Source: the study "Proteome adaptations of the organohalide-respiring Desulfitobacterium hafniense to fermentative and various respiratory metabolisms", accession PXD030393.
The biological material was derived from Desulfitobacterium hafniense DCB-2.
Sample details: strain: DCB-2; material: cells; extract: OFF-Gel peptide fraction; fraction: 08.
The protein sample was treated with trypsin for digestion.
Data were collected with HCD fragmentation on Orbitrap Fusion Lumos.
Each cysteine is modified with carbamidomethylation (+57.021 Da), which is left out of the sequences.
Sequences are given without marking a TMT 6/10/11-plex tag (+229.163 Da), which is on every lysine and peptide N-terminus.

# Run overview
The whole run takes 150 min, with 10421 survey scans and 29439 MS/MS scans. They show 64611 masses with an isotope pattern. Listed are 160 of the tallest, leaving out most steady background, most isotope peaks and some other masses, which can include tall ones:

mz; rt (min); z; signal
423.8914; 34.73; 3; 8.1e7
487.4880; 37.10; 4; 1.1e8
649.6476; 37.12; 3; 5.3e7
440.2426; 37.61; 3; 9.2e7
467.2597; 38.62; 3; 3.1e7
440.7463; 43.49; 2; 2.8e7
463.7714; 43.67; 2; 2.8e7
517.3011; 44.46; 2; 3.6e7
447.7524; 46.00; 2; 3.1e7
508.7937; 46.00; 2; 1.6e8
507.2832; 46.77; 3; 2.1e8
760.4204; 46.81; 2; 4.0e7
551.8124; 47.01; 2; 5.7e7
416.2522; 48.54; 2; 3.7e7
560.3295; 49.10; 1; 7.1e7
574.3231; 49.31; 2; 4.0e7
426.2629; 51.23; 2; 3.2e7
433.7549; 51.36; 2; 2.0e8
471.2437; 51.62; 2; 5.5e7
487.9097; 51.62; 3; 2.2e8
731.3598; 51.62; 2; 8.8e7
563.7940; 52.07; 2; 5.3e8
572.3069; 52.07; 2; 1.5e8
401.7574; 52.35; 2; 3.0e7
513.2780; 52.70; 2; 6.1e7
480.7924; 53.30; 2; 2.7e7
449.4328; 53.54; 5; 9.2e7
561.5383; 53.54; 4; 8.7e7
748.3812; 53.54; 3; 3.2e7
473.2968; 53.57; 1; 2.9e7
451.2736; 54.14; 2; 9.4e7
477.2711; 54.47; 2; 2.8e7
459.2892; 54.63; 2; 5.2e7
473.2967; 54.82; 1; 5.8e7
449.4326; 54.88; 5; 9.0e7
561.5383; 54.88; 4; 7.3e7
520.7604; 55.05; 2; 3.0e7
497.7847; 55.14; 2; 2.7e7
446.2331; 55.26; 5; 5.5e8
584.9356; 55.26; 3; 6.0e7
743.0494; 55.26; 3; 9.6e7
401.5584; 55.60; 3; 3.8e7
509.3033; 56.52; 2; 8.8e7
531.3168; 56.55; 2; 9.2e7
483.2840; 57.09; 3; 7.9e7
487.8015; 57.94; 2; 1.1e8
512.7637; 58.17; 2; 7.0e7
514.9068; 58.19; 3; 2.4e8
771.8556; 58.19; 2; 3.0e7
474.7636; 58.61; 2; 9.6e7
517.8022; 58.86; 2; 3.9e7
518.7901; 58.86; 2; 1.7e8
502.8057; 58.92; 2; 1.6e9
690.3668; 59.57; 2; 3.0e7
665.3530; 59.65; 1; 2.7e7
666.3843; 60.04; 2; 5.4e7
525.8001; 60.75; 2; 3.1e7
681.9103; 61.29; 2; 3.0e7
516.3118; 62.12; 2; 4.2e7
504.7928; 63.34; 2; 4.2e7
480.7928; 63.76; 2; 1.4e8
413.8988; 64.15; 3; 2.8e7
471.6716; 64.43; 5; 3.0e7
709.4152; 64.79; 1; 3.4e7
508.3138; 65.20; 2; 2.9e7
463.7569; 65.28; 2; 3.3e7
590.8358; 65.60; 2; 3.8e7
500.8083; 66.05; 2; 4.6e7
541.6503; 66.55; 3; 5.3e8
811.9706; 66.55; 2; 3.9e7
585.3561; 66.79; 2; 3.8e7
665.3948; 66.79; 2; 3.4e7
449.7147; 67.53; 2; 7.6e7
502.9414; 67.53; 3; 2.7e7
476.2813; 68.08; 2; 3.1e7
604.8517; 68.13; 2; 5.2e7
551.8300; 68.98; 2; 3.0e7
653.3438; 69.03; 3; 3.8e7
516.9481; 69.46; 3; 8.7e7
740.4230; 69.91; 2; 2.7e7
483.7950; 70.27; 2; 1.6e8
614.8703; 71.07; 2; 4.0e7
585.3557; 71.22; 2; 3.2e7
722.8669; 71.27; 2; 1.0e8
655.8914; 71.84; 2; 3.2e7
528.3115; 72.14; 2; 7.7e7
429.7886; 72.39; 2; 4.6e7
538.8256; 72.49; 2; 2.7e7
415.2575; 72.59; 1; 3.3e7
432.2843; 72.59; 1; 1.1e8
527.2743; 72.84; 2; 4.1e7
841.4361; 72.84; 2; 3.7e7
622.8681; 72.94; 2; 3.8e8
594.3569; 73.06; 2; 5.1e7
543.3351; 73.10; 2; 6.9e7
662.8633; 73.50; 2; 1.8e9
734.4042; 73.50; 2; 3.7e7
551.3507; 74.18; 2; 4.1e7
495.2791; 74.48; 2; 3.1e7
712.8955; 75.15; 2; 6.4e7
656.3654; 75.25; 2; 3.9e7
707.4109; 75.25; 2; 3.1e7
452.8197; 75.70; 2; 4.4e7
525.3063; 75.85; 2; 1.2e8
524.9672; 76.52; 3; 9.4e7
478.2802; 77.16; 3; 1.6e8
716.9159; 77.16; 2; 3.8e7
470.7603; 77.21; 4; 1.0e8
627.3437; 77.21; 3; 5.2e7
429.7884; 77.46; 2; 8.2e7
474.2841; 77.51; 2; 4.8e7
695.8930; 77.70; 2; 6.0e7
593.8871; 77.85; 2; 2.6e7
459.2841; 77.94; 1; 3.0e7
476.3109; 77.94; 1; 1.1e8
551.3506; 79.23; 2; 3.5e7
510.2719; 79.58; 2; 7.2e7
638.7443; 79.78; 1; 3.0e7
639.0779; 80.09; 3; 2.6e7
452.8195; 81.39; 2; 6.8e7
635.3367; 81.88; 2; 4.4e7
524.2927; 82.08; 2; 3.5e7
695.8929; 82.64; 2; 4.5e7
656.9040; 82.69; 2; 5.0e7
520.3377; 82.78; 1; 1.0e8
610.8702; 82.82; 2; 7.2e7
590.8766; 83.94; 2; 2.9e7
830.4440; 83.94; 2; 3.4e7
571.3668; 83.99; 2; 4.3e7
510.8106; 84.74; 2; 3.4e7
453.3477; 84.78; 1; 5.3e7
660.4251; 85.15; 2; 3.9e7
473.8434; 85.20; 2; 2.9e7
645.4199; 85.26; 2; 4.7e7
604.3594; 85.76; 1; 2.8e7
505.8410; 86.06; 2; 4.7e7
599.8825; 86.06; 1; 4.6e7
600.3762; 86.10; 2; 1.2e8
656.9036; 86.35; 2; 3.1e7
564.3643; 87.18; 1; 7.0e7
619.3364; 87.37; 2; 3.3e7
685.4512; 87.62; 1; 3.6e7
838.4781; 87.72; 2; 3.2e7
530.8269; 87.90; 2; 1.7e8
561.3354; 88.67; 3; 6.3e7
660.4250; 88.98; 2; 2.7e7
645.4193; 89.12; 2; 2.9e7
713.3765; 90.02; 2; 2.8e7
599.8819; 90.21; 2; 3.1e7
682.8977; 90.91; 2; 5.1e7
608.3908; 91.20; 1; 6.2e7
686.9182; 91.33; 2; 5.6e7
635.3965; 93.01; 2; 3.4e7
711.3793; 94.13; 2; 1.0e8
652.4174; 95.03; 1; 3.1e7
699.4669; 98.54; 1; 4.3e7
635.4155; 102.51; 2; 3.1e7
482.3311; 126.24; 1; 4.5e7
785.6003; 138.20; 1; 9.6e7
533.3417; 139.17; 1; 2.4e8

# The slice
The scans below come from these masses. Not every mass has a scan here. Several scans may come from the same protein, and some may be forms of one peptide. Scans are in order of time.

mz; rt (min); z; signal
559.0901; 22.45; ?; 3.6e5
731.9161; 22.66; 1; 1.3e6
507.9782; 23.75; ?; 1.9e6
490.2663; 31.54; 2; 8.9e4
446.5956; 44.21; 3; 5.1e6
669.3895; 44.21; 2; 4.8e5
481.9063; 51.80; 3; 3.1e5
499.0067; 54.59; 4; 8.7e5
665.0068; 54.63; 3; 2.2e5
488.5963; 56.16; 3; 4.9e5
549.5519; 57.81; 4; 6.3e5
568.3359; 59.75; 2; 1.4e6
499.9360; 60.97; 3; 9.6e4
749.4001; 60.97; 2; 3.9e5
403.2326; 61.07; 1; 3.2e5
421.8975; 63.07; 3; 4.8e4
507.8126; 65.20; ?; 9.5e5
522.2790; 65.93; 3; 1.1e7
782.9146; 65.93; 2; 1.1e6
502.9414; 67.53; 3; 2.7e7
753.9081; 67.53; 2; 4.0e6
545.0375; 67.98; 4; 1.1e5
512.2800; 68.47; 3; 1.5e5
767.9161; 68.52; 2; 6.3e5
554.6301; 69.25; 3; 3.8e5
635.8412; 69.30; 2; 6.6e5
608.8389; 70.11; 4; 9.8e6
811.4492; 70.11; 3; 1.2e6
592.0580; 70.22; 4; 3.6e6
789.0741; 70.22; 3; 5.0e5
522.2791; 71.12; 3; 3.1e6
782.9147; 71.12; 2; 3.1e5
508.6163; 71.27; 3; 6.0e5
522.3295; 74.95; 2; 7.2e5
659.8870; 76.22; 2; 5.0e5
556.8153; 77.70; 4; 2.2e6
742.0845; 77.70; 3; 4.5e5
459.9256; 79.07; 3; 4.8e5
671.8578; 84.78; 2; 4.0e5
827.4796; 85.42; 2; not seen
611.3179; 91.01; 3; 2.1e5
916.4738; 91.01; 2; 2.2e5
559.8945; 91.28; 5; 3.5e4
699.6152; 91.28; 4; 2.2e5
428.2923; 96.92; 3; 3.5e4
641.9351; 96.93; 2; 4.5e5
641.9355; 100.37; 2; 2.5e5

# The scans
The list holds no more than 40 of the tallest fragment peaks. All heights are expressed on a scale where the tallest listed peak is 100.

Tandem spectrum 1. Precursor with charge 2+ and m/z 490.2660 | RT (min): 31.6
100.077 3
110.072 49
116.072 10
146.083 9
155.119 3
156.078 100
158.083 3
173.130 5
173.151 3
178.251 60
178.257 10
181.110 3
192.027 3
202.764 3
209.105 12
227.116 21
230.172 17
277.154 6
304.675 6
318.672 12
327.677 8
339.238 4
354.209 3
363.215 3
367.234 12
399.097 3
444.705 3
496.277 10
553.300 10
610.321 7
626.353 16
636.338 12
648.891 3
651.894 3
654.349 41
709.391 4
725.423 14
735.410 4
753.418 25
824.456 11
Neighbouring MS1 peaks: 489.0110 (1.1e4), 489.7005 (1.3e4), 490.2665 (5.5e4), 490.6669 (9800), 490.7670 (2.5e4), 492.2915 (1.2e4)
Identified fragments: 156.08: y1, 227.12: y2, 367.23: b1, 496.28: b2, 553.30: b3, 654.35: b4, 327.68: b4++, 753.42: b5, 824.46: b6, 209.11: y2-H2O, 636.34: b4-H2O, 318.67: b4-H2O++, 735.41: b5-H2O, 339.24: a1, 626.35: a4, 725.42: a5, 110.07: Imm-H, 230.17: cleaved tag
Suggested sequence: HEGTVAH (confidence 0.99)
From: DEAD/DEAH box helicase domain protein (Dhaf_0631, B8FV51)

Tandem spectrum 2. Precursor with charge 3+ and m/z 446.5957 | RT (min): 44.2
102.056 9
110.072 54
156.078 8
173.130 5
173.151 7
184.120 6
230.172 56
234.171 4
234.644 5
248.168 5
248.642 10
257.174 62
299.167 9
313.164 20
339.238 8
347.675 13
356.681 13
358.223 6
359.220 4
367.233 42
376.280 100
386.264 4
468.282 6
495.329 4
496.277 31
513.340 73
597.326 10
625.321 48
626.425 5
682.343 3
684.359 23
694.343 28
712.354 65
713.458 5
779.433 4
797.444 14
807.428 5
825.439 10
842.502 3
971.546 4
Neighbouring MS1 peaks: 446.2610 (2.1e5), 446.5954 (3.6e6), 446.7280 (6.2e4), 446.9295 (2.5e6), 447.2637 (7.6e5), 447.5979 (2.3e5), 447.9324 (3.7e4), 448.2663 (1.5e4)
Identified fragments: 376.28: y1, 513.34: y2, 257.17: y2++, 626.43: y3, 713.46: y4, 842.50: y5, 971.55: y6, 367.23: b1, 184.12: b1++, 496.28: b2, 248.64: b2++, 625.32: b3, 313.16: b3++, 712.35: b4, 356.68: b4++, 825.44: b5, 495.33: y2-H2O, 694.34: b4-H2O, 347.68: b4-H2O++, 807.43: b5-H2O, 339.24: a1, 468.28: a2, 597.33: a3, 684.36: a4, 797.44: a5, 102.06: Imm-E, 110.07: Imm-H, 230.17: cleaved tag
Suggested sequence: HEESIHK (confidence 0.99)
From: FAD dependent oxidoreductase (Dhaf_3145, B8G1B5)

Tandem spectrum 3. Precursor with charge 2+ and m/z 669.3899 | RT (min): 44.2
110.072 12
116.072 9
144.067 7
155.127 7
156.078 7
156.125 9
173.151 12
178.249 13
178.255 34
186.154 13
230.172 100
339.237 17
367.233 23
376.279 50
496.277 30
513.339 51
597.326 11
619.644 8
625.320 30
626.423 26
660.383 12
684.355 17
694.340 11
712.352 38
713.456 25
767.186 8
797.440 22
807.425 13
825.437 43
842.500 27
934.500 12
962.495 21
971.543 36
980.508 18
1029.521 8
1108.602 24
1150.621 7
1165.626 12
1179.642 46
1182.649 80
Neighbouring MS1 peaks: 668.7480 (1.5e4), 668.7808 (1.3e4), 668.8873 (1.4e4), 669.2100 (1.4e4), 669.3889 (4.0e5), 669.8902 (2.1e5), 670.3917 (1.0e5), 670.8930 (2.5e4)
The same neutral mass as scan 2, at another charge and at about the same time. Shared peaks include that scan's b4, b5, y1, y2, y3, y4, y5 and y6.
Identified fragments: 376.28: y1, 513.34: y2, 626.42: y3, 713.46: y4, 842.50: y5, 971.54: y6, 367.23: b1, 496.28: b2, 625.32: b3, 712.35: b4, 825.44: b5, 962.50: b6, 694.34: b4-H2O, 807.43: b5-H2O, 339.24: a1, 597.33: a3, 684.36: a4, 797.44: a5, 934.50: a6, 660.38: parent-H2O++, 110.07: Imm-H, 230.17: cleaved tag
Suggested sequence: HEESIHK (confidence 0.99)
From: FAD dependent oxidoreductase (Dhaf_3145, B8G1B5)

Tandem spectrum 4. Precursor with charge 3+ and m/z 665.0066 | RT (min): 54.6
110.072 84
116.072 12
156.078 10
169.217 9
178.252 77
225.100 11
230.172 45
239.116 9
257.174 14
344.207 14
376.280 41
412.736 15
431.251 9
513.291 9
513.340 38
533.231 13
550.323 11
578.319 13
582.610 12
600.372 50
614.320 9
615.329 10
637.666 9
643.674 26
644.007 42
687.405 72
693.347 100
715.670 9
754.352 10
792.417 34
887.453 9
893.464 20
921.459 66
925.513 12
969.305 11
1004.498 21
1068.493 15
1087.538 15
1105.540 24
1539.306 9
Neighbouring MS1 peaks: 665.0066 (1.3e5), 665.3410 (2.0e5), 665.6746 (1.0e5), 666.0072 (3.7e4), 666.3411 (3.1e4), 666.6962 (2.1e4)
Identified fragments: 376.28: y1, 513.34: y2, 257.17: y2++, 600.37: y3, 687.41: y4, 344.21: y4++, 412.74: y5++, 925.51: y6, 431.25: b2, 578.32: b3, 693.35: b4, 792.42: b5, 921.46: b6, 1068.49: b7, 1004.50: b7-CH4SO, 1105.54: b8-CH4SO, 550.32: a3, 893.46: a6, 643.67: parent-CH4SO+++, 225.10: internal HS, 239.12: internal TH, 110.07: Imm-H, 230.17: cleaved tag, 644.01: parent-CH4SO+++ isotope
Suggested sequence: SNFDVEM(+15.99)THSSHK (confidence 0.99)
From: Methyl-accepting chemotaxis sensory transducer (Dhaf_2177, B8FSK0)

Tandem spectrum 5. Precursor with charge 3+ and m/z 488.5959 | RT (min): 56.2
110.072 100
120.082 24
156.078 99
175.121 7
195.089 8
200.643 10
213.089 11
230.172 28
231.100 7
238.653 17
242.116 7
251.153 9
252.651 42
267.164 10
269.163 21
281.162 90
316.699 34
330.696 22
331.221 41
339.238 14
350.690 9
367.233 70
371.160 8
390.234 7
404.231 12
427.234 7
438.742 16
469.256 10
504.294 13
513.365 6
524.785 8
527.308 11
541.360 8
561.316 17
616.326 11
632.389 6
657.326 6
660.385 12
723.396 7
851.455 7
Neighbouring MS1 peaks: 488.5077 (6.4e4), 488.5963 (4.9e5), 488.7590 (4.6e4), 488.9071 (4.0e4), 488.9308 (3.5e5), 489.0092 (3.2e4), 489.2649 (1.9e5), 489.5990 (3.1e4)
Identified fragments: 156.08: y1, 269.16: y2, 657.33: y6, 367.23: b1, 504.29: b2, 252.65: b2++, 561.32: b3, 281.16: b3++, 660.39: b4, 330.70: b4++, 404.23: b5++, 251.15: y2-H2O, 438.74: b6-H2O++, 524.79: b8-H2O++, 339.24: a1, 632.39: a4, 195.09: internal HG, 213.09: internal TE-H2O, 231.10: internal TE, 110.07: Imm-H, 120.08: Imm-F, 230.17: cleaved tag
Suggested sequence: HHGVFSATELH (confidence 0.99)
From: Glutamine synthetase catalytic region (Dhaf_1327, B8G265)

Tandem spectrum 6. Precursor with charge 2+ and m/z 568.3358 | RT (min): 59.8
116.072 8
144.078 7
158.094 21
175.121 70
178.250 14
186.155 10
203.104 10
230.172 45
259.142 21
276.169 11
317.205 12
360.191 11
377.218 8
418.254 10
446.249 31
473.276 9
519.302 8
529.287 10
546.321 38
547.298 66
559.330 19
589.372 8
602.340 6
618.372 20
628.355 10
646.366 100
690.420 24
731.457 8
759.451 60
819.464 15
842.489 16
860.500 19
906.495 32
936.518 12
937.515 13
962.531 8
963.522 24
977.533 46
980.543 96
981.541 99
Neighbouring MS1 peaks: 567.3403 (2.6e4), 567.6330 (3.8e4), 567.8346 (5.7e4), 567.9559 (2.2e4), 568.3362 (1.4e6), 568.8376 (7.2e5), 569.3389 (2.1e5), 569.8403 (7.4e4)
Identified fragments: 175.12: y1, 276.17: y2, 377.22: y3, 589.37: y5, 690.42: y6, 819.46: y7, 317.21: b1, 446.25: b2, 547.30: b3, 646.37: b4, 759.45: b5, 860.50: b6, 158.09: y1-NH3, 259.14: y2-NH3, 360.19: y3-NH3, 473.28: y4-NH3, 529.29: b3-H2O, 628.36: b4-H2O, 842.49: b6-H2O, 418.25: a2, 519.30: a3, 618.37: a4, 731.46: a5, 559.33: parent-H2O++, 203.10: internal TT, 230.17: cleaved tag
Suggested sequence: SETVLTTR (confidence 0.99)
From: LPXTG-motif cell wall anchor domain protein (Dhaf_4303, B8FUN8)

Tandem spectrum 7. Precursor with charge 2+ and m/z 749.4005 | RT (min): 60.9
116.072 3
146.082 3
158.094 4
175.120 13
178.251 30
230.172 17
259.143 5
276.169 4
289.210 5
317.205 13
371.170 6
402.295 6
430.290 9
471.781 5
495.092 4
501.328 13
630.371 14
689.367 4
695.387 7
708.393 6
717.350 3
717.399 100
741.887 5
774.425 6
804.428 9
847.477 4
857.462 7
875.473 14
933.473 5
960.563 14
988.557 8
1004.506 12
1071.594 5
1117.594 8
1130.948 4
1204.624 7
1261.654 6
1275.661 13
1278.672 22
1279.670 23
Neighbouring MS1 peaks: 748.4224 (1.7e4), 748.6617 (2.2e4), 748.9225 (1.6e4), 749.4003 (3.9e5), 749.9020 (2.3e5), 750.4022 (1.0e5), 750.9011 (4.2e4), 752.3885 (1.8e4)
Identified fragments: 175.12: y1, 276.17: y2, 317.21: b1, 430.29: b2, 501.33: b3, 630.37: b4, 717.40: b5, 774.43: b6, 875.47: b7, 988.56: b8, 158.09: y1-NH3, 259.14: y2-NH3, 804.43: y8-CH4SO, 933.47: y9-CH4SO, 1004.51: y10-CH4SO, 857.46: b7-H2O, 1071.59: b9-CH4SO, 1117.59: b9-H2O, 1204.62: b10-H2O, 289.21: a1, 402.30: a2, 847.48: a7, 960.56: a8, 230.17: cleaved tag
Suggested sequence: SIAESGTIM(+15.99)STR (confidence 0.99)
From: LPXTG-motif cell wall anchor domain protein (Dhaf_4303, B8FUN8)

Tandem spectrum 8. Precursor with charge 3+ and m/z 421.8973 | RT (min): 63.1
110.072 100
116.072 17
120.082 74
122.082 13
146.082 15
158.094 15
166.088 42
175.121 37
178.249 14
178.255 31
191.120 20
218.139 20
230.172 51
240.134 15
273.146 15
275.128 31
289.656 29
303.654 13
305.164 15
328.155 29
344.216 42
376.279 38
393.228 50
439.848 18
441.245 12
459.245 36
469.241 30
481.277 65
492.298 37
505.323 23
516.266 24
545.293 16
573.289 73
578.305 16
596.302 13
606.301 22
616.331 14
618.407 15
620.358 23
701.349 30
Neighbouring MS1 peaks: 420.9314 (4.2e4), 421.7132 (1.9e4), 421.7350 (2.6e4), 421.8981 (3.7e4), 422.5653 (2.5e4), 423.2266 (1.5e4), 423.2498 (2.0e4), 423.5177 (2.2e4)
Identified fragments: 175.12: y1, 393.23: y3, 492.30: y4, 620.36: y6, 344.22: b2, 459.25: b3, 516.27: b4, 573.29: b5, 701.35: b7, 158.09: y1-NH3, 305.16: y2-NH3, 545.29: a5, 120.08: Imm-F, 230.17: cleaved tag
Suggested sequence: GGDGGAGAVAFR (confidence 0.99)
From: GTPase Obg (obg, B8FUR9)

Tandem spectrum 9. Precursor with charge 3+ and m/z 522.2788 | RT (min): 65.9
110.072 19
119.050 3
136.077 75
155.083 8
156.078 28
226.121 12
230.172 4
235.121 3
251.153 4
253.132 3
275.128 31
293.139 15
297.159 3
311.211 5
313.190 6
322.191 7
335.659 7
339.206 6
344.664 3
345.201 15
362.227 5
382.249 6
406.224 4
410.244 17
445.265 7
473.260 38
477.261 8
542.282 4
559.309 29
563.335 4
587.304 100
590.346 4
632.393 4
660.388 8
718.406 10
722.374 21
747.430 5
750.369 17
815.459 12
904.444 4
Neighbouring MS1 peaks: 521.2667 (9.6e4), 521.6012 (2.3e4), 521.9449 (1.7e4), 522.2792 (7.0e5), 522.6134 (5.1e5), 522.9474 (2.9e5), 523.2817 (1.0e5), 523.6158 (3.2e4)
Identified fragments: 156.08: y1, 293.14: y2, 406.22: y3, 477.26: y4, 590.35: y5, 718.41: y7, 815.46: y8, 345.20: b1, 473.26: b2, 587.30: b3, 750.37: b4, 904.44: b6, 275.13: y2-H2O, 445.27: a2, 559.31: a3, 722.37: a4, 155.08: internal PG, 226.12: internal PGA, 251.15: internal IH, 313.19: internal GAIA, 322.19: internal AIH, 339.21: internal PGAI, 410.24: internal PGAIA, 110.07: Imm-H, 136.08: Imm-Y, 230.17: cleaved tag
Suggested sequence: DQNYPGAIAIHH (confidence 0.99)
From: Protease 1 (P15636, Achromobacter lyticus), a common contaminant

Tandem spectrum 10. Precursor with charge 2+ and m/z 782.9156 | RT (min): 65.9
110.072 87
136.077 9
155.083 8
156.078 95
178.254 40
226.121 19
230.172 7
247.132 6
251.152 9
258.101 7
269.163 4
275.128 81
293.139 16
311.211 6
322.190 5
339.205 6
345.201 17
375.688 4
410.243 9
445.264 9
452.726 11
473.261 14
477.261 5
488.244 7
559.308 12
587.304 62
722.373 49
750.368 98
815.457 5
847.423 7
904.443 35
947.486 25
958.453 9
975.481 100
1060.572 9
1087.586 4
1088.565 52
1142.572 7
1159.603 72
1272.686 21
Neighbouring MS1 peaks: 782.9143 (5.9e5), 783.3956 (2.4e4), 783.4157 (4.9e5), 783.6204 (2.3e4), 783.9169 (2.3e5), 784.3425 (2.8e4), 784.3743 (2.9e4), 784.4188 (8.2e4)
Same neutral mass as scan 9, in a different charge state and at about the same time. Shared peaks include that scan's b2, b3, b4, b6, y1, y2, y4 and y8.
Identified fragments: 156.08: y1, 293.14: y2, 477.26: y4, 815.46: y8, 345.20: b1, 473.26: b2, 587.30: b3, 750.37: b4, 847.42: b5, 904.44: b6, 975.48: b7, 1088.57: b8, 1159.60: b9, 1272.69: b10, 275.13: y2-H2O, 958.45: b7-NH3, 1142.57: b9-NH3, 445.26: a2, 559.31: a3, 722.37: a4, 947.49: a7, 1060.57: a8, 155.08: internal PG, 226.12: internal PGA, 251.15: internal IH, 322.19: internal AIH, 339.21: internal PGAI, 410.24: internal PGAIA, 110.07: Imm-H, 136.08: Imm-Y, 230.17: cleaved tag
Suggested sequence: DQNYPGAIAIHH (confidence 0.99)
From: Protease 1 (P15636, Achromobacter lyticus), a common contaminant

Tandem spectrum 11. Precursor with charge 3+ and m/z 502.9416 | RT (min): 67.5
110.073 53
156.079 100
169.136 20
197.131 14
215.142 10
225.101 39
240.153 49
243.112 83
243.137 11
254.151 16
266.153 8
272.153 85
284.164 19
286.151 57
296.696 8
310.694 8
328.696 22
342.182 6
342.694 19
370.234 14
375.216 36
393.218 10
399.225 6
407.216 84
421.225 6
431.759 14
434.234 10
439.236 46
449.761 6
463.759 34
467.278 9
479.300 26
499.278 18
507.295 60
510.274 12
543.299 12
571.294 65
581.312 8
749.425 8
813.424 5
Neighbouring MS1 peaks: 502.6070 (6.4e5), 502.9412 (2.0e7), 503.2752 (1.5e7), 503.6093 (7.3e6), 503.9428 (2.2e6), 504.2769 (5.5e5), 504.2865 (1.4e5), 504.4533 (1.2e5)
Identified fragments: 156.08: y1, 243.11: y2, 342.18: y3, 439.24: y4, 510.27: y5, 581.31: y6, 434.23: b2, 571.29: b3, 286.15: b3++, 342.69: b4++, 813.42: b5, 407.22: b5++, 463.76: b6++, 499.28: b7++, 225.10: y2-H2O, 421.23: y4-H2O, 370.23: b2-CH4SO, 507.30: b3-CH4SO, 749.43: b5-CH4SO, 543.30: a3, 169.14: internal PV-CO, 197.13: internal PV, 215.14: internal IE-CO, 243.14: internal IE, 266.15: internal PVS-H2O, 284.16: internal PVS, 110.07: Imm-H
Suggested sequence: M(+15.99)GHIELAAPVSH (confidence 0.99)
From: DNA-directed RNA polymerase subunit beta' (rpoC, Q250N9)

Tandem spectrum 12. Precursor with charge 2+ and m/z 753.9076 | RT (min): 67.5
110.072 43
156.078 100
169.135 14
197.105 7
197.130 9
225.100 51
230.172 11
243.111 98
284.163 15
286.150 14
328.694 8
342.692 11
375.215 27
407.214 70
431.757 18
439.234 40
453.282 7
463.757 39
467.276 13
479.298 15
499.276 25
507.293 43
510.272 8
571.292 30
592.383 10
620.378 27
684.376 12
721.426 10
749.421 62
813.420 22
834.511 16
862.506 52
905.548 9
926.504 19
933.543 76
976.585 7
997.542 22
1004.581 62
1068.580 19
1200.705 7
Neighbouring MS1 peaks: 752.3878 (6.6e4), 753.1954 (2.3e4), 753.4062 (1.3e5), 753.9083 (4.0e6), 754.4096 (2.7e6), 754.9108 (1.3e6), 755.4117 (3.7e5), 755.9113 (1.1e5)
The same neutral mass as scan 11, in a different charge state and at about the same time. Recurring here: scan 11's b3, b5, b6++, b7++, y1, y2, y4 and y5.
Identified fragments: 156.08: y1, 243.11: y2, 439.23: y4, 510.27: y5, 571.29: b3, 684.38: b4, 813.42: b5, 926.50: b6, 463.76: b6++, 997.54: b7, 499.28: b7++, 1068.58: b8, 225.10: y2-H2O, 507.29: b3-CH4SO, 620.38: b4-CH4SO, 749.42: b5-CH4SO, 862.51: b6-CH4SO, 933.54: b7-CH4SO, 1004.58: b8-CH4SO, 1200.71: b10-CH4SO, 169.14: internal PV-CO, 197.13: internal PV, 284.16: internal PVS, 110.07: Imm-H, 230.17: cleaved tag
Suggested sequence: M(+15.99)GHIELAAPVSH (confidence 0.95)
From: DNA-directed RNA polymerase subunit beta' (rpoC, Q250N9)

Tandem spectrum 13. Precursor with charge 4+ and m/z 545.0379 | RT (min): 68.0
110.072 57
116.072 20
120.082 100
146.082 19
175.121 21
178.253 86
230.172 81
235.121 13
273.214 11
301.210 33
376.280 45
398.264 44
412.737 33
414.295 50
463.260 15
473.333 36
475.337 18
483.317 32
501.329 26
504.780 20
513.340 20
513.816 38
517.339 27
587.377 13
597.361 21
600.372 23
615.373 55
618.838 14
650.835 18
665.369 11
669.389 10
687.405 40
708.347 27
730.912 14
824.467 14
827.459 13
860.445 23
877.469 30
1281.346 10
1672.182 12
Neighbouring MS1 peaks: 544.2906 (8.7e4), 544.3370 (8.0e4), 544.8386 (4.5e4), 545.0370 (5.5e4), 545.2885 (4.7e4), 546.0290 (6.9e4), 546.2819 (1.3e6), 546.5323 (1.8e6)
Compared with scan 4, the neutral mass is about 184.12 Da heavier. Recurring here: that scan's y1, y2, y3, y4 and y5++. Shifted by that mass: that scan's b2 to 615.37 (b4 here), b4 to 877.47 (b6 here).
Identified fragments: 376.28: y1, 513.34: y2, 600.37: y3, 687.41: y4, 824.47: y5, 412.74: y5++, 463.26: y6++, 650.84: y9++, 708.35: y10++, 301.21: b1, 414.30: b2, 501.33: b3, 615.37: b4, 877.47: b6, 669.39: y4-H2O, 618.84: y9-CH4SO++, 483.32: b3-H2O, 597.36: b4-H2O, 860.45: b6-NH3, 273.21: a1, 473.33: a3, 587.38: a4, 110.07: Imm-H, 120.08: Imm-F, 230.17: cleaved tag
Suggested sequence: ALSNFDVEM(+15.99)THSSHK (confidence 0.99)
From: Methyl-accepting chemotaxis sensory transducer (Dhaf_2177, B8FSK0)

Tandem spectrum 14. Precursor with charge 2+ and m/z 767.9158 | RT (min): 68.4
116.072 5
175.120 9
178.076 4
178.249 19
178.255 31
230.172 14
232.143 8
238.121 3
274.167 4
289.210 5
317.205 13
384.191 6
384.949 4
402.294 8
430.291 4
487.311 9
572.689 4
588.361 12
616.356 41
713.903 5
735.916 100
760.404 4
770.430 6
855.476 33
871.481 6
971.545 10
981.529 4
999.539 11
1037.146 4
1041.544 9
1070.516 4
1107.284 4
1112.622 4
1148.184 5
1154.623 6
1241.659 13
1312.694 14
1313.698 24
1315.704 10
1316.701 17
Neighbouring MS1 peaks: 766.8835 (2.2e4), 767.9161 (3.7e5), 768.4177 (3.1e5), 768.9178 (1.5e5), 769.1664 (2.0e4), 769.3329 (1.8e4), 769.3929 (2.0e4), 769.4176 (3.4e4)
Identified fragments: 175.12: y1, 317.21: b1, 430.29: b2, 487.31: b3, 616.36: b4, 770.43: b6, 871.48: b7, 999.54: b8, 1112.62: b9, 855.48: y8-CH4SO, 1041.54: y10-CH4SO, 1154.62: y11-CH4SO, 981.53: b8-H2O, 289.21: a1, 402.29: a2, 588.36: a4, 971.55: a8, 735.92: parent-CH4SO++, 384.19: internal PGTQ, 230.17: cleaved tag
Suggested sequence: SIGEPGTQLTM(+15.99)R (confidence 0.99)
From: DNA-directed RNA polymerase subunit beta' (rpoC, Q250N9)

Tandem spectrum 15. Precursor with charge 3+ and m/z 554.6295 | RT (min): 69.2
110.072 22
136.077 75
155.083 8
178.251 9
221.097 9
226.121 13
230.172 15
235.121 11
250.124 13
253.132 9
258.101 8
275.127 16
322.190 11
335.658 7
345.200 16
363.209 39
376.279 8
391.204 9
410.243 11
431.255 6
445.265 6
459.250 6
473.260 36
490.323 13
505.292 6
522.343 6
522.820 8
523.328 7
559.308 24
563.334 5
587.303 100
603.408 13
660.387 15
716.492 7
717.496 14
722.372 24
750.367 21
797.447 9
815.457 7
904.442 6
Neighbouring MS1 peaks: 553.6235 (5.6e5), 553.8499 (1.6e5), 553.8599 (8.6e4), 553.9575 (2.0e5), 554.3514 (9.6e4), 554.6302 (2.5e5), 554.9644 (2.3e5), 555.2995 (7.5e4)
Against scan 10, the neutral mass is about 97.05 Da heavier. Recurring here: scan 10's b1, b2, b3, b4 and b6. Shifted by that mass: scan 10's y1 to 253.13 (y2 here).
Identified fragments: 253.13: y2, 815.46: y8, 345.20: b1, 473.26: b2, 587.30: b3, 750.37: b4, 904.44: b6, 235.12: y2-H2O, 445.27: a2, 559.31: a3, 722.37: a4, 155.08: internal PG, 226.12: internal PGA, 275.13: internal HH, 322.19: internal AIH, 410.24: internal PGAIA, 459.25: internal AIHH, 523.33: internal PGAIAI, 110.07: Imm-H, 136.08: Imm-Y, 230.17: cleaved tag
Suggested sequence: DQNYPGAIAIHHP (confidence 0.99)
From: Protease 1 (P15636, Achromobacter lyticus), a common contaminant

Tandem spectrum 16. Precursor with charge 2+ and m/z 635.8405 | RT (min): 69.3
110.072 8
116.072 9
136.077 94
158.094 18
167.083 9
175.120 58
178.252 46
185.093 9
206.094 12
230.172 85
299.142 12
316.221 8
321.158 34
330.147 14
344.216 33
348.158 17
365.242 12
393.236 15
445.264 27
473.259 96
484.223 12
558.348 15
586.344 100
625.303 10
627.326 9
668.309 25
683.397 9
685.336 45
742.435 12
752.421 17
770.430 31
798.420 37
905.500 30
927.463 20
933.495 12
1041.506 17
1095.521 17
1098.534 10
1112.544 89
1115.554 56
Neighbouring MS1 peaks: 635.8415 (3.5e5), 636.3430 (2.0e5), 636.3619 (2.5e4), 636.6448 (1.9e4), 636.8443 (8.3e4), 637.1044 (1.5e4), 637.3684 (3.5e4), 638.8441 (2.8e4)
Identified fragments: 175.12: y1, 685.34: y5, 798.42: y6, 927.46: y7, 344.22: b1, 473.26: b2, 586.34: b3, 683.40: b4, 770.43: b5, 933.50: b6, 158.09: y1-NH3, 321.16: y2-NH3, 484.22: y3-NH3, 668.31: y5-NH3, 752.42: b5-H2O, 316.22: a1, 445.26: a2, 558.35: a3, 742.44: a5, 905.50: a6, 627.33: parent-NH3++, 167.08: internal PS-H2O, 185.09: internal PS, 330.15: internal PSY-H2O, 348.16: internal PSY, 136.08: Imm-Y, 230.17: cleaved tag
Suggested sequence: NELPSYYR (confidence 0.99)
From: Probable butyrate:acetyl-CoA coenzyme A-transferase (Dhaf_2858, B8FXG2)

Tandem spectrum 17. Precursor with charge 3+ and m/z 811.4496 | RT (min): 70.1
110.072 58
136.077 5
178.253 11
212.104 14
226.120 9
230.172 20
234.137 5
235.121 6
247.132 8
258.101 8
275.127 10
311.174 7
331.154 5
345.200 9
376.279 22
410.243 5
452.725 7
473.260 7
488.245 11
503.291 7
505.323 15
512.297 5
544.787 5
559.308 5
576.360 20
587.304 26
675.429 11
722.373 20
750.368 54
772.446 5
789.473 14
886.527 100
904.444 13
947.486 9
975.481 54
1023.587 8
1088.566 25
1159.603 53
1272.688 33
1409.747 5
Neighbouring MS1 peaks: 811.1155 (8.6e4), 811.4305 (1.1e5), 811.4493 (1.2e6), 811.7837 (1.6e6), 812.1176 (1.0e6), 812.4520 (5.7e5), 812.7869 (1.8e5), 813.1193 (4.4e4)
Against scan 15, the neutral mass is about 770.46 Da heavier. Recurring here: scan 15's b1, b2, b3, b4 and b6. Moved by the same mass: that scan's y2 to 1023.59 (y7 here).
Identified fragments: 376.28: y1, 505.32: y2, 576.36: y3, 675.43: y4, 789.47: y5, 886.53: y6, 1023.59: y7, 512.30: y7++, 345.20: b1, 473.26: b2, 587.30: b3, 750.37: b4, 904.44: b6, 975.48: b7, 1088.57: b8, 1159.60: b9, 1272.69: b10, 1409.75: b11, 772.45: y5-NH3, 503.29: y7-H2O++, 559.31: a3, 722.37: a4, 947.49: a7, 212.10: internal PN, 226.12: internal PGA, 235.12: internal HP, 247.13: internal HH-CO, 275.13: internal HH, 311.17: internal PNV, 410.24: internal PGAIA, 110.07: Imm-H, 136.08: Imm-Y, 230.17: cleaved tag
Suggested sequence: DQNYPGAIAIHHPNVAEK (confidence 0.99)
From: Protease 1 (P15636, Achromobacter lyticus), a common contaminant

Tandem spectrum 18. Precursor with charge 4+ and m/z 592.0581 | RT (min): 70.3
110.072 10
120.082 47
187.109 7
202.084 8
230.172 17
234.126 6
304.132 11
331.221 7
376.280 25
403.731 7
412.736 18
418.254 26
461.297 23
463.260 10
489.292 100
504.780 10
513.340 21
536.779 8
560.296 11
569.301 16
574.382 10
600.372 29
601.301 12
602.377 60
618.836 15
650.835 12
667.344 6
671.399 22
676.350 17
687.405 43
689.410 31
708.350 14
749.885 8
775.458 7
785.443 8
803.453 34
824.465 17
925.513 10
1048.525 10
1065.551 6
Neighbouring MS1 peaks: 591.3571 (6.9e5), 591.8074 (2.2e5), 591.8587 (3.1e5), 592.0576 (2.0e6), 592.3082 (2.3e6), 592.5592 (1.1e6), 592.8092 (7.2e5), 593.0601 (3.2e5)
Relative to scan 13, the neutral mass is about 188.08 Da heavier. Recurring here: scan 13's y2, y3, y4, y5, y5++, y6++, y9++ and y10++. Shifted by that mass: scan 13's b1 to 489.29 (b3 here), b2 to 602.38 (b4 here), b3 to 689.41 (b5 here), b4 to 803.45 (b6 here), b6 to 1065.55 (b8 here).
Identified fragments: 376.28: y1, 513.34: y2, 600.37: y3, 687.41: y4, 824.47: y5, 412.74: y5++, 925.51: y6, 463.26: y6++, 536.78: y7++, 601.30: y8++, 650.84: y9++, 708.35: y10++, 331.22: b1, 418.25: b2, 489.29: b3, 602.38: b4, 689.41: b5, 803.45: b6, 1065.55: b8, 403.73: y5-H2O++, 504.78: y7-CH4SO++, 569.30: y8-CH4SO++, 618.84: y9-CH4SO++, 676.35: y10-CH4SO++, 671.40: b5-H2O, 785.44: b6-H2O, 1048.53: b8-NH3, 461.30: a3, 574.38: a4, 775.46: a6, 202.08: internal SN, 110.07: Imm-H, 120.08: Imm-F, 230.17: cleaved tag
Suggested sequence: TSALSNFDVEM(+15.99)THSSHK (confidence 0.99)
From: Methyl-accepting chemotaxis sensory transducer (Dhaf_2177, B8FSK0)

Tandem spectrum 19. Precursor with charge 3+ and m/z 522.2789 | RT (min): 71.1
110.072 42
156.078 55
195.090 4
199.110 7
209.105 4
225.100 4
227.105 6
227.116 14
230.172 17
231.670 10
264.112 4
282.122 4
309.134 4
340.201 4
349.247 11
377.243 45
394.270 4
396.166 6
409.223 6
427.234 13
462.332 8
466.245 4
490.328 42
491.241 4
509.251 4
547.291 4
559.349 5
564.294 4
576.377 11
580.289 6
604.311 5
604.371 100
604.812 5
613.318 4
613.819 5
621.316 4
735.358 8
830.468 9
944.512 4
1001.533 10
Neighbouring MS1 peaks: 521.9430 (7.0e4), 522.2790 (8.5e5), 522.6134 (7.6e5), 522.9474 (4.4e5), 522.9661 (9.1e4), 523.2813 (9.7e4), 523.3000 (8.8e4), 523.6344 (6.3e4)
Identified fragments: 156.08: y1, 227.12: y2, 340.20: y3, 427.23: y4, 564.29: y5, 621.32: y6, 735.36: y7, 377.24: b1, 490.33: b2, 604.37: b3, 830.47: b5, 944.51: b6, 1001.53: b7, 613.32: b9++, 209.11: y2-H2O, 409.22: y4-H2O, 604.31: b9-H2O++, 349.25: a1, 462.33: a2, 576.38: a3, 195.09: internal GH, 199.11: internal PE-CO, 225.10: internal HS, 227.11: internal PE, 264.11: internal GHS-H2O, 282.12: internal GHS, 309.13: internal NGH, 396.17: internal NGHS, 110.07: Imm-H, 230.17: cleaved tag, 604.81: b9-H2O++ isotope, 613.82: b9++ isotope
Suggested sequence: FINPENGHSLAH (confidence 0.99)
From: FAD dependent oxidoreductase (Dhaf_3145, B8G1B5)

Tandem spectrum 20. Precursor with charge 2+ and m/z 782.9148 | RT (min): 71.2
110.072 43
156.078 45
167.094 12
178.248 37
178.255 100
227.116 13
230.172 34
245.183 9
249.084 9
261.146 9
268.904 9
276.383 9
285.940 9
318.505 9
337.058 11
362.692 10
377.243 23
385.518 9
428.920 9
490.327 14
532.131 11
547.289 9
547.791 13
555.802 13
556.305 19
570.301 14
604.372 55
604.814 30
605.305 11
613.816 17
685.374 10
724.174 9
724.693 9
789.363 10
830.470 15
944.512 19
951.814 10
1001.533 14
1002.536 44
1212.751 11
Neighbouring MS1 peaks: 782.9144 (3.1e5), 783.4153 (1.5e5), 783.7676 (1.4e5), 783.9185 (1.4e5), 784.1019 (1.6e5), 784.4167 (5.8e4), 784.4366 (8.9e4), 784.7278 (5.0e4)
Same neutral mass as scan 19, in a different charge state and at about the same time. The peaks in common include scan 19's b1, b2, b3, b5, b6, b7, y1 and y2.
Identified fragments: 156.08: y1, 227.12: y2, 377.24: b1, 490.33: b2, 604.37: b3, 830.47: b5, 944.51: b6, 1001.53: b7, 110.07: Imm-H, 230.17: cleaved tag
Suggested sequence: FINPENGHSLAH (confidence 0.99)
From: FAD dependent oxidoreductase (Dhaf_3145, B8G1B5)

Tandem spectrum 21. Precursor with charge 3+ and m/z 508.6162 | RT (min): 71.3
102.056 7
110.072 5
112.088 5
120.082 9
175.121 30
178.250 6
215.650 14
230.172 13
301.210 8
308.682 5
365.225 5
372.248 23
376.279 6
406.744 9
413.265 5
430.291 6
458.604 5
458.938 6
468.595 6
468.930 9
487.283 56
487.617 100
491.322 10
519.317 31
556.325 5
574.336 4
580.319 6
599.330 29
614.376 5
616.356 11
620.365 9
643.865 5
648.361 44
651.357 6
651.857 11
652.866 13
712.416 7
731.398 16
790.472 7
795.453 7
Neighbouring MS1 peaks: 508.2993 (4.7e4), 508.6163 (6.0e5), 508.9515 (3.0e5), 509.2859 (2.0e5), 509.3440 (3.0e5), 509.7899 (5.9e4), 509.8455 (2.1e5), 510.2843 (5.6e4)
Identified fragments: 175.12: y1, 430.29: y3, 215.65: y3++, 616.36: y5, 308.68: y5++, 365.23: y6++, 301.21: b1, 372.25: b2, 519.32: b3, 648.36: b4, 413.27: y3-NH3, 599.33: y5-NH3, 712.42: y6-NH3, 731.40: b5-CH4SO, 491.32: a3, 620.37: a4, 487.28: parent-CH4SO+++, 102.06: Imm-E, 112.09: Imm-R-NH3, 120.08: Imm-F, 230.17: cleaved tag
Suggested sequence: AAFEM(+15.99)IGEVRR (confidence 0.99)
From: Putative K(+)-stimulated pyrophosphate-energized sodium pump (hppA, B8FXV7)

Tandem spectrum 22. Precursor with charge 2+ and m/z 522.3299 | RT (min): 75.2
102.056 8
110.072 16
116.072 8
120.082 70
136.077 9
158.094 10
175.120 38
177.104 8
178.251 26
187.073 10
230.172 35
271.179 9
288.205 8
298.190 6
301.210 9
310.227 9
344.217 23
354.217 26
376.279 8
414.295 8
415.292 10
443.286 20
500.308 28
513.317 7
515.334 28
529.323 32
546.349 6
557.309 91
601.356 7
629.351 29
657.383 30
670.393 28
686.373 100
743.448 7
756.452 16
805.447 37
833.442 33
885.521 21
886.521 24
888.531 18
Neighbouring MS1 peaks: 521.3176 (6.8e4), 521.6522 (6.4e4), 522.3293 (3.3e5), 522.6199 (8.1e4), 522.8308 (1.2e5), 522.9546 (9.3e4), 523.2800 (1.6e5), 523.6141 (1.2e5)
Identified fragments: 175.12: y1, 288.21: y2, 515.33: y4, 743.45: y6, 301.21: b1, 414.30: b2, 529.32: b3, 657.38: b4, 756.45: b5, 158.09: y1-NH3, 271.18: y2-NH3, 230.17: cleaved tag
Suggested sequence: ALDQVIR (confidence 0.90)
From: Ribosomal RNA small subunit methyltransferase H (rsmH, B8FT64)

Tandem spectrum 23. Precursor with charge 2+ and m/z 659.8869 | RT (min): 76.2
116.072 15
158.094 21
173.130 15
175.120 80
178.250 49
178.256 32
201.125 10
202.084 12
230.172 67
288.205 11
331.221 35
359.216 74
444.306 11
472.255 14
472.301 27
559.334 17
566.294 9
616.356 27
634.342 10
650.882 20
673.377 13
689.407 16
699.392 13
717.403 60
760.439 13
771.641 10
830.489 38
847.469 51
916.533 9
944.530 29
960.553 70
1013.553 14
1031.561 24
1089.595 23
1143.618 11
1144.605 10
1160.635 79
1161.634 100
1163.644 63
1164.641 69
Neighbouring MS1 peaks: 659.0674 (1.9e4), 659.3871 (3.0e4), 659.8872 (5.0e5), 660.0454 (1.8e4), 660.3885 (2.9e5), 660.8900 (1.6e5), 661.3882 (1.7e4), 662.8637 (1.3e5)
Identified fragments: 175.12: y1, 288.21: y2, 760.44: y7, 847.47: y8, 960.55: y9, 359.22: b1, 472.30: b2, 559.33: b3, 616.36: b4, 717.40: b5, 830.49: b6, 944.53: b7, 1031.56: b8, 158.09: y1-NH3, 472.26: y4-NH3, 699.39: b5-H2O, 1013.55: b8-H2O, 331.22: a1, 444.31: a2, 689.41: a5, 916.53: a7, 650.88: parent-H2O++, 173.13: internal IS-CO, 201.13: internal IS, 202.08: internal NS, 230.17: cleaved tag
Suggested sequence: EISGTINSLR (confidence 0.99)
From: Putative GTP-binding protein (Dhaf_4738, B8FYY1)

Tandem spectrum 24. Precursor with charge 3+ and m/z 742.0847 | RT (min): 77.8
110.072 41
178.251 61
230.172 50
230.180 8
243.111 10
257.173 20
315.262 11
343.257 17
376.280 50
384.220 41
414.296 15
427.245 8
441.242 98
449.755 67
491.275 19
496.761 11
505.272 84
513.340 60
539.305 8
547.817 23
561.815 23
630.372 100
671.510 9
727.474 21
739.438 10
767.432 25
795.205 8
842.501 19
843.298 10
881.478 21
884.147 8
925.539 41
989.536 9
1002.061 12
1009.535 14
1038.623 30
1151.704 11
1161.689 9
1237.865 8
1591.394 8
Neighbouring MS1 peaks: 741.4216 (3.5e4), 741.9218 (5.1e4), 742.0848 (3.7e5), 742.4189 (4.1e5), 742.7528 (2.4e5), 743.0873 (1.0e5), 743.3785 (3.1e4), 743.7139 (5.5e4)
Identified fragments: 376.28: y1, 513.34: y2, 257.17: y2++, 727.47: y4, 842.50: y5, 989.54: y6, 343.26: b1, 414.30: b2, 630.37: b4, 767.43: b5, 384.22: b5++, 881.48: b6, 441.24: b6++, 1009.54: b7, 505.27: b7++, 561.82: b8++, 925.54: y6-CH4SO, 1038.62: y7-CH4SO, 1151.70: y8-CH4SO, 496.76: b7-NH3++, 315.26: a1, 739.44: a5, 243.11: internal NQ, 110.07: Imm-H, 230.17: cleaved tag
Suggested sequence: IATDHNQIIM(+15.99)DTLHK (confidence 0.99)
From: Glutamine synthetase catalytic region (Dhaf_1327, B8G265)

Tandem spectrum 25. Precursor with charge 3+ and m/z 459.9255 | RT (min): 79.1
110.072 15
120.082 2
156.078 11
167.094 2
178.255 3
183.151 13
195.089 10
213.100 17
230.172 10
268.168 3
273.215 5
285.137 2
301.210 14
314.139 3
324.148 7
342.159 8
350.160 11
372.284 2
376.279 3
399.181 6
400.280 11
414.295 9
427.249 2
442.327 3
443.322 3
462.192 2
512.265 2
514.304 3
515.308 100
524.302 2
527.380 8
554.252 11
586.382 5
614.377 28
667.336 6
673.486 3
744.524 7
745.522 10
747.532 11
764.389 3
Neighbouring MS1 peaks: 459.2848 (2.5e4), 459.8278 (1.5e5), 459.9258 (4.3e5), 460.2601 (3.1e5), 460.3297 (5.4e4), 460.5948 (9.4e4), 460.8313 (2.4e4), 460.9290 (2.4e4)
Identified fragments: 156.08: y1, 213.10: y2, 350.16: y3, 554.25: y5, 667.34: y6, 764.39: y7, 301.21: b1, 400.28: b2, 515.31: b3, 614.38: b4, 195.09: y2-H2O, 273.22: a1, 372.28: a2, 586.38: a4, 268.17: internal PIG, 285.14: internal FH, 342.16: internal GFH, 399.18: internal GFHG, 110.07: Imm-H, 120.08: Imm-F, 230.17: cleaved tag
Suggested sequence: AVDVPIGFHGH (confidence 0.99)
From: 4-hydroxy-2-oxovalerate aldolase (Dhaf_1245, B8G187)

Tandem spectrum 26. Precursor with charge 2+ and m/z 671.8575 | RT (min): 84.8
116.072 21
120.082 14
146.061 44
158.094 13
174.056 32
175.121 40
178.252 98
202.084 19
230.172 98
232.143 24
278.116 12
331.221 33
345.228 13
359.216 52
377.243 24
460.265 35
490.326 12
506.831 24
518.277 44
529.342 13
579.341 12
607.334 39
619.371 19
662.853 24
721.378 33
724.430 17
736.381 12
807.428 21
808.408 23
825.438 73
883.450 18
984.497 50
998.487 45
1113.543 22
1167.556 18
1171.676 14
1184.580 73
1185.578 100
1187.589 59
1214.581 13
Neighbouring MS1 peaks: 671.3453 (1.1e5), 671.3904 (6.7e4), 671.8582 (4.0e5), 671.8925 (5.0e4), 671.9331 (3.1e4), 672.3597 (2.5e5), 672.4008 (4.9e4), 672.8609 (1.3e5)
Identified fragments: 175.12: y1, 232.14: y2, 345.23: y3, 736.38: y6, 883.45: y7, 984.50: y8, 359.22: b1, 460.27: b2, 607.33: b3, 721.38: b4, 808.41: b5, 998.49: b6, 158.09: y1-NH3, 518.28: y4-NH3, 331.22: a1, 579.34: a3, 662.85: parent-H2O++, 120.08: Imm-F, 230.17: cleaved tag
Suggested sequence: ETFNSW(+3.99)LGR (confidence 0.90)
From: Ribosomal RNA small subunit methyltransferase H (rsmH, B8FT64)

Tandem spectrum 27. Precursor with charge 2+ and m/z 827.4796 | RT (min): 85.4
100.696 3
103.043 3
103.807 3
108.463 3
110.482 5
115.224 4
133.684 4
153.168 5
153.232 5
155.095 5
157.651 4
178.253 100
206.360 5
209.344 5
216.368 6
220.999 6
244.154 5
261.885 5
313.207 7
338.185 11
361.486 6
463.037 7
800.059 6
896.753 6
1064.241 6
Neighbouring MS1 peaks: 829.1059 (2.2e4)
Identified fragments: none
Suggested sequence: unassigned

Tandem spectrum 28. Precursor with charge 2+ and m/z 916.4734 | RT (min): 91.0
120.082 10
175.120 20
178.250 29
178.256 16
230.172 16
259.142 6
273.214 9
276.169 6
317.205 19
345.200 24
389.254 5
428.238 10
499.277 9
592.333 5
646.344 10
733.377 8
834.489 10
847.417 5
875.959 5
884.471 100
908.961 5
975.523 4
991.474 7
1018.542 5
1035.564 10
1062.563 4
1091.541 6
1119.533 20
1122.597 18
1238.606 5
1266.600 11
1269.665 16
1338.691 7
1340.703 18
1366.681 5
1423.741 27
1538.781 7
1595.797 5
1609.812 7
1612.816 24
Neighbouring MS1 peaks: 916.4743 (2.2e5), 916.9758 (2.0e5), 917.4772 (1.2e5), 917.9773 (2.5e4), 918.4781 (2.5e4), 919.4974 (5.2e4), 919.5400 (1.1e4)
Identified fragments: 175.12: y1, 276.17: y2, 389.25: y3, 834.49: y7, 1035.56: y9, 1122.60: y10, 1269.67: y11, 1340.70: y12, 345.20: b1, 259.14: y2-NH3, 1018.54: y9-NH3, 1423.74: y13-CH4SO, 428.24: b2-CH4SO, 499.28: b3-CH4SO, 646.34: b4-CH4SO, 733.38: b5-CH4SO, 847.42: b6-CH4SO, 991.47: b8-CH4SO, 1119.53: b9-CH4SO, 1266.60: b10-CH4SO, 317.21: a1, 884.47: parent-CH4SO++, 120.08: Imm-F, 230.17: cleaved tag
Suggested sequence: DM(+15.99)AFSNSGQFLLTR (confidence 0.99)
From: FAD dependent oxidoreductase (Dhaf_3145, B8G1B5)

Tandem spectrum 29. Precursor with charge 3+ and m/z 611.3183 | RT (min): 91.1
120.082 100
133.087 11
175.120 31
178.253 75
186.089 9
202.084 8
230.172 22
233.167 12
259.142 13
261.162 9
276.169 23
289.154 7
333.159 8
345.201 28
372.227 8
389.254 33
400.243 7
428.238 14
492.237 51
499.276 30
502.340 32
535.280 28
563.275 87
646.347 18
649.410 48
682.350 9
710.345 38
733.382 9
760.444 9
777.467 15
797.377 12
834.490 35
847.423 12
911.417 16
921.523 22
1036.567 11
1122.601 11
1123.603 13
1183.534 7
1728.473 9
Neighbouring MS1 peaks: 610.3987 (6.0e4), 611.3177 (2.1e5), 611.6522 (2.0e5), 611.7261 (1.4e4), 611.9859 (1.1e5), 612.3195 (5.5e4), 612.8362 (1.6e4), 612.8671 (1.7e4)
Same neutral mass as scan 28, in a different charge state and at about the same time. The peaks in common include that scan's b1, y1, y2, y3, y7 and y10.
Identified fragments: 175.12: y1, 276.17: y2, 389.25: y3, 502.34: y4, 649.41: y5, 777.47: y6, 834.49: y7, 921.52: y8, 1122.60: y10, 345.20: b1, 492.24: b2, 563.28: b3, 710.35: b4, 797.38: b5, 911.42: b6, 1183.53: b9, 259.14: y2-NH3, 372.23: y3-NH3, 760.44: y6-NH3, 428.24: b2-CH4SO, 499.28: b3-CH4SO, 646.35: b4-CH4SO, 733.38: b5-CH4SO, 847.42: b6-CH4SO, 535.28: a3, 682.35: a4, 186.09: internal GQ, 202.08: internal SN, 233.17: internal FL-CO, 261.16: internal FL, 333.16: internal GQF, 120.08: Imm-F, 230.17: cleaved tag, 1123.60: y10 isotope
Suggested sequence: DM(+15.99)AFSNSGQFLLTR (confidence 0.99)
From: FAD dependent oxidoreductase (Dhaf_3145, B8G1B5)

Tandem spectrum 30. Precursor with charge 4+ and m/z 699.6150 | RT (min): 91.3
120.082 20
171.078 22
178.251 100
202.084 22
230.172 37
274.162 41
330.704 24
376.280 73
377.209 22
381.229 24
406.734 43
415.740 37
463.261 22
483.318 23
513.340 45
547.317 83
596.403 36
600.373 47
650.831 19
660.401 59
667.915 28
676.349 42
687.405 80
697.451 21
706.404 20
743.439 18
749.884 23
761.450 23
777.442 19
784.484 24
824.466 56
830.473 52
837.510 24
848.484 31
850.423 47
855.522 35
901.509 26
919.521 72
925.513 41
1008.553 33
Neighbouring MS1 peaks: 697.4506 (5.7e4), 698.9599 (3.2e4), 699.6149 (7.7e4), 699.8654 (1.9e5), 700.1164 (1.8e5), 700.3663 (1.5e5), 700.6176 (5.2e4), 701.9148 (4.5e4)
Relative to scan 18, the neutral mass is about 430.23 Da heavier. Shared peaks include that scan's y1, y2, y3, y4, y5, y6, y6++ and y9++. Moved by the same mass: scan 18's b1 to 761.45 (b5 here), b2 to 848.48 (b6 here), b3 to 919.52 (b7 here).
Identified fragments: 376.28: y1, 513.34: y2, 600.37: y3, 687.41: y4, 824.47: y5, 925.51: y6, 463.26: y6++, 650.83: y9++, 377.21: b1, 547.32: b3, 660.40: b4, 761.45: b5, 848.48: b6, 919.52: b7, 1008.55: y7-CH4SO, 483.32: b3-CH4SO, 596.40: b4-CH4SO, 697.45: b5-CH4SO, 743.44: b5-H2O, 784.48: b6-CH4SO, 830.47: b6-H2O, 855.52: b7-CH4SO, 901.51: b7-H2O, 202.08: internal SN, 120.08: Imm-F, 230.17: cleaved tag
Suggested sequence: M(+15.99)IGLTSALSNFDVEM(+15.99)THSSHK (confidence 0.99)
From: Methyl-accepting chemotaxis sensory transducer (Dhaf_2177, B8FSK0)

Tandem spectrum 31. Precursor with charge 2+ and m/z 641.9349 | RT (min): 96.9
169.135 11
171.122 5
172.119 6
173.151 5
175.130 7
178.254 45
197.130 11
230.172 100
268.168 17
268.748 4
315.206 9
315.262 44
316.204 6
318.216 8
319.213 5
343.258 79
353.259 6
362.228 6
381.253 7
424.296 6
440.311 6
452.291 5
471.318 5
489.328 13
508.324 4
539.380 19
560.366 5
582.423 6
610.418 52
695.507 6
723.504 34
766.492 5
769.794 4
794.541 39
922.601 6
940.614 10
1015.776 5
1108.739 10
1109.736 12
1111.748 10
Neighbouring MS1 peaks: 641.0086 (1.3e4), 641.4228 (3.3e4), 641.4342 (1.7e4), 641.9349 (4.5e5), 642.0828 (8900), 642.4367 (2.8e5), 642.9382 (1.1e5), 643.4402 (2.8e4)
Identified fragments: 489.33: y2, 560.37: y3, 940.61: y7, 343.26: b1, 440.31: b2, 539.38: b3, 610.42: b4, 723.50: b5, 794.54: b6, 471.32: y2-H2O, 315.26: a1, 582.42: a4, 695.51: a5, 169.14: internal PV-CO, 197.13: internal PV, 268.17: internal PVA, 381.25: internal PVAI, 452.29: internal PVAIA, 230.17: cleaved tag
Suggested sequence: LPVAIAP(+15.99)K (confidence 0.90)
From: Elongation factor G (Dhaf_2972, B8FYS2)

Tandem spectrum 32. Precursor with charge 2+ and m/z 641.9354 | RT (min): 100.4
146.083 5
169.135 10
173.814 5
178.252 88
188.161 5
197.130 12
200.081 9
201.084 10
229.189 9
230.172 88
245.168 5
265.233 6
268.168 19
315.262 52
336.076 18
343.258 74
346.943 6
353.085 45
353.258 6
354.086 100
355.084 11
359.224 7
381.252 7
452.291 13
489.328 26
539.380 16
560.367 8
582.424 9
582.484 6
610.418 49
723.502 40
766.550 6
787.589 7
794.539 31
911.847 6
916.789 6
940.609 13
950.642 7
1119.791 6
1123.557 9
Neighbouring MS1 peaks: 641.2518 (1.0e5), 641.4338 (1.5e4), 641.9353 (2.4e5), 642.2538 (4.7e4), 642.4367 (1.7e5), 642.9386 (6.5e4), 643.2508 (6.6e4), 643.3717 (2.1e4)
The same precursor as scan 31, but 3 min later. Shared peaks include that scan's b1, b3, b4, b5, b6, y2, y3 and y7.
Identified fragments: 489.33: y2, 560.37: y3, 940.61: y7, 343.26: b1, 539.38: b3, 610.42: b4, 723.50: b5, 794.54: b6, 315.26: a1, 582.42: a4, 766.55: a6, 268.17: internal PVA, 381.25: internal PVAI, 452.29: internal PVAIA, 230.17: cleaved tag
Suggested sequence: LPVAIAP(+15.99)K (confidence 0.90)
From: Elongation factor G (Dhaf_2972, B8FYS2)

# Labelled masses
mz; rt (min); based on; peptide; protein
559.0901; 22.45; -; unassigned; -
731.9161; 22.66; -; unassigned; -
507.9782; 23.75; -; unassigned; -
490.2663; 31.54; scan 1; HEGTVAH; DEAD/DEAH box helicase domain protein (B8FV51)
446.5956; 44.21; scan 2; HEESIHK; FAD dependent oxidoreductase (B8G1B5)
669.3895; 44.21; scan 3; HEESIHK; FAD dependent oxidoreductase (B8G1B5)
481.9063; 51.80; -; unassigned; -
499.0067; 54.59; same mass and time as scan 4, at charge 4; SNFDVEM(+15.99)THSSHK; Methyl-accepting chemotaxis sensory transducer (B8FSK0)
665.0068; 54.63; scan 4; SNFDVEM(+15.99)THSSHK; Methyl-accepting chemotaxis sensory transducer (B8FSK0)
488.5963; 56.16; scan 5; HHGVFSATELH; Glutamine synthetase catalytic region (B8G265)
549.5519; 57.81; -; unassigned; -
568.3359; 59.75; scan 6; SETVLTTR; LPXTG-motif cell wall anchor domain protein (B8FUN8)
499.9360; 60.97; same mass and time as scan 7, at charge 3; SIAESGTIM(+15.99)STR; LPXTG-motif cell wall anchor domain protein (B8FUN8)
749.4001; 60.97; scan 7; SIAESGTIM(+15.99)STR; LPXTG-motif cell wall anchor domain protein (B8FUN8)
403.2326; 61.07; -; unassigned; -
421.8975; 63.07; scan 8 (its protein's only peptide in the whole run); GGDGGAGAVAFR; obg (rests on one peptide)
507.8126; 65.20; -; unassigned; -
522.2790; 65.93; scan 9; DQNYPGAIAIHH; Protease 1 (P15636) of Achromobacter lyticus, a contaminant
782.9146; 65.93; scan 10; DQNYPGAIAIHH; Protease 1 (P15636) of Achromobacter lyticus, a contaminant
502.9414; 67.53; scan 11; M(+15.99)GHIELAAPVSH; rpoC
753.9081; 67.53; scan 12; M(+15.99)GHIELAAPVSH; rpoC
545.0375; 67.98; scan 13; ALSNFDVEM(+15.99)THSSHK; Methyl-accepting chemotaxis sensory transducer (B8FSK0)
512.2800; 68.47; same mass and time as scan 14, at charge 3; SIGEPGTQLTM(+15.99)R; rpoC
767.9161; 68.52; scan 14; SIGEPGTQLTM(+15.99)R; rpoC
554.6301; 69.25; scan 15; DQNYPGAIAIHHP; Protease 1 (P15636) of Achromobacter lyticus, a contaminant
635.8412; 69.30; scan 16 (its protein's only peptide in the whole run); NELPSYYR; Probable butyrate:acetyl-CoA coenzyme A-transferase (B8FXG2) (rests on one peptide)
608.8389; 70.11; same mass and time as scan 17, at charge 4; DQNYPGAIAIHHPNVAEK; Protease 1 (P15636) of Achromobacter lyticus, a contaminant
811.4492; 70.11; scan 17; DQNYPGAIAIHHPNVAEK; Protease 1 (P15636) of Achromobacter lyticus, a contaminant
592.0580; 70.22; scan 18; TSALSNFDVEM(+15.99)THSSHK; Methyl-accepting chemotaxis sensory transducer (B8FSK0)
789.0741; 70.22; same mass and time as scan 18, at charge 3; TSALSNFDVEM(+15.99)THSSHK; Methyl-accepting chemotaxis sensory transducer (B8FSK0)
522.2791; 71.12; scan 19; FINPENGHSLAH; FAD dependent oxidoreductase (B8G1B5)
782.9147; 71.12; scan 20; FINPENGHSLAH; FAD dependent oxidoreductase (B8G1B5)
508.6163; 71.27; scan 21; AAFEM(+15.99)IGEVRR; hppA
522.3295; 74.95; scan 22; ALDQVIR; rsmH
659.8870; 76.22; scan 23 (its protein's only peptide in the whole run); EISGTINSLR; Putative GTP-binding protein (B8FYY1) (rests on one peptide)
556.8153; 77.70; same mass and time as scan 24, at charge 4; IATDHNQIIM(+15.99)DTLHK; Glutamine synthetase catalytic region (B8G265)
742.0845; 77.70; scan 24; IATDHNQIIM(+15.99)DTLHK; Glutamine synthetase catalytic region (B8G265)
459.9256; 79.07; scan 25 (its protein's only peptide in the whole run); AVDVPIGFHGH; Dhaf_1245 (rests on one peptide)
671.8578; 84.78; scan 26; ETFNSW(+3.99)LGR; rsmH
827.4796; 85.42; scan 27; unassigned; -
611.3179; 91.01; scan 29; DM(+15.99)AFSNSGQFLLTR; FAD dependent oxidoreductase (B8G1B5)
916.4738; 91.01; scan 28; DM(+15.99)AFSNSGQFLLTR; FAD dependent oxidoreductase (B8G1B5)
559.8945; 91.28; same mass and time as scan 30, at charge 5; M(+15.99)IGLTSALSNFDVEM(+15.99)THSSHK; Methyl-accepting chemotaxis sensory transducer (B8FSK0)
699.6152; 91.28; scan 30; M(+15.99)IGLTSALSNFDVEM(+15.99)THSSHK; Methyl-accepting chemotaxis sensory transducer (B8FSK0)
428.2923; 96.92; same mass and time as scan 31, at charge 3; LPVAIAP(+15.99)K; Elongation factor G (B8FYS2)
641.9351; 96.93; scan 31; LPVAIAP(+15.99)K; Elongation factor G (B8FYS2)
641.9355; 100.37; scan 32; LPVAIAP(+15.99)K; Elongation factor G (B8FYS2)

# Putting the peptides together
- Scans 2, 3, 19, 20, 28 and 29: 3 peptides of FAD dependent oxidoreductase (Dhaf_3145, B8G1B5). These scans cover residues 407-420, 550-556 and 720-731 of its 769 residues.
- Scans 4, 13, 18 and 30: 4 peptides of Methyl-accepting chemotaxis sensory transducer (Dhaf_2177, B8FSK0). These scans cover residues 62-82 of its 493 residues.
- Scans 5 and 24: 2 peptides of Glutamine synthetase catalytic region (Dhaf_1327, B8G265). These scans cover residues 281-295 and 547-557 of its 697 residues.
- Scans 6 and 7: 2 peptides of LPXTG-motif cell wall anchor domain protein (Dhaf_4303, B8FUN8). These scans cover residues 270-281 and 1582-1589 of its 2122 residues.
- Scans 9, 10, 15 and 17: 3 peptides of Protease 1 (P15636, Achromobacter lyticus), a common contaminant. These scans cover residues 343-360 of its 653 residues.
- Scans 11, 12 and 14: 2 peptides of DNA-directed RNA polymerase subunit beta' (rpoC, Q250N9). These scans cover residues 98-109 and 887-898 of its 1161 residues.
- Scans 22 and 26: 2 peptides of Ribosomal RNA small subunit methyltransferase H (rsmH, B8FT64). These scans cover residues 223-229 and 252-260 of its 310 residues.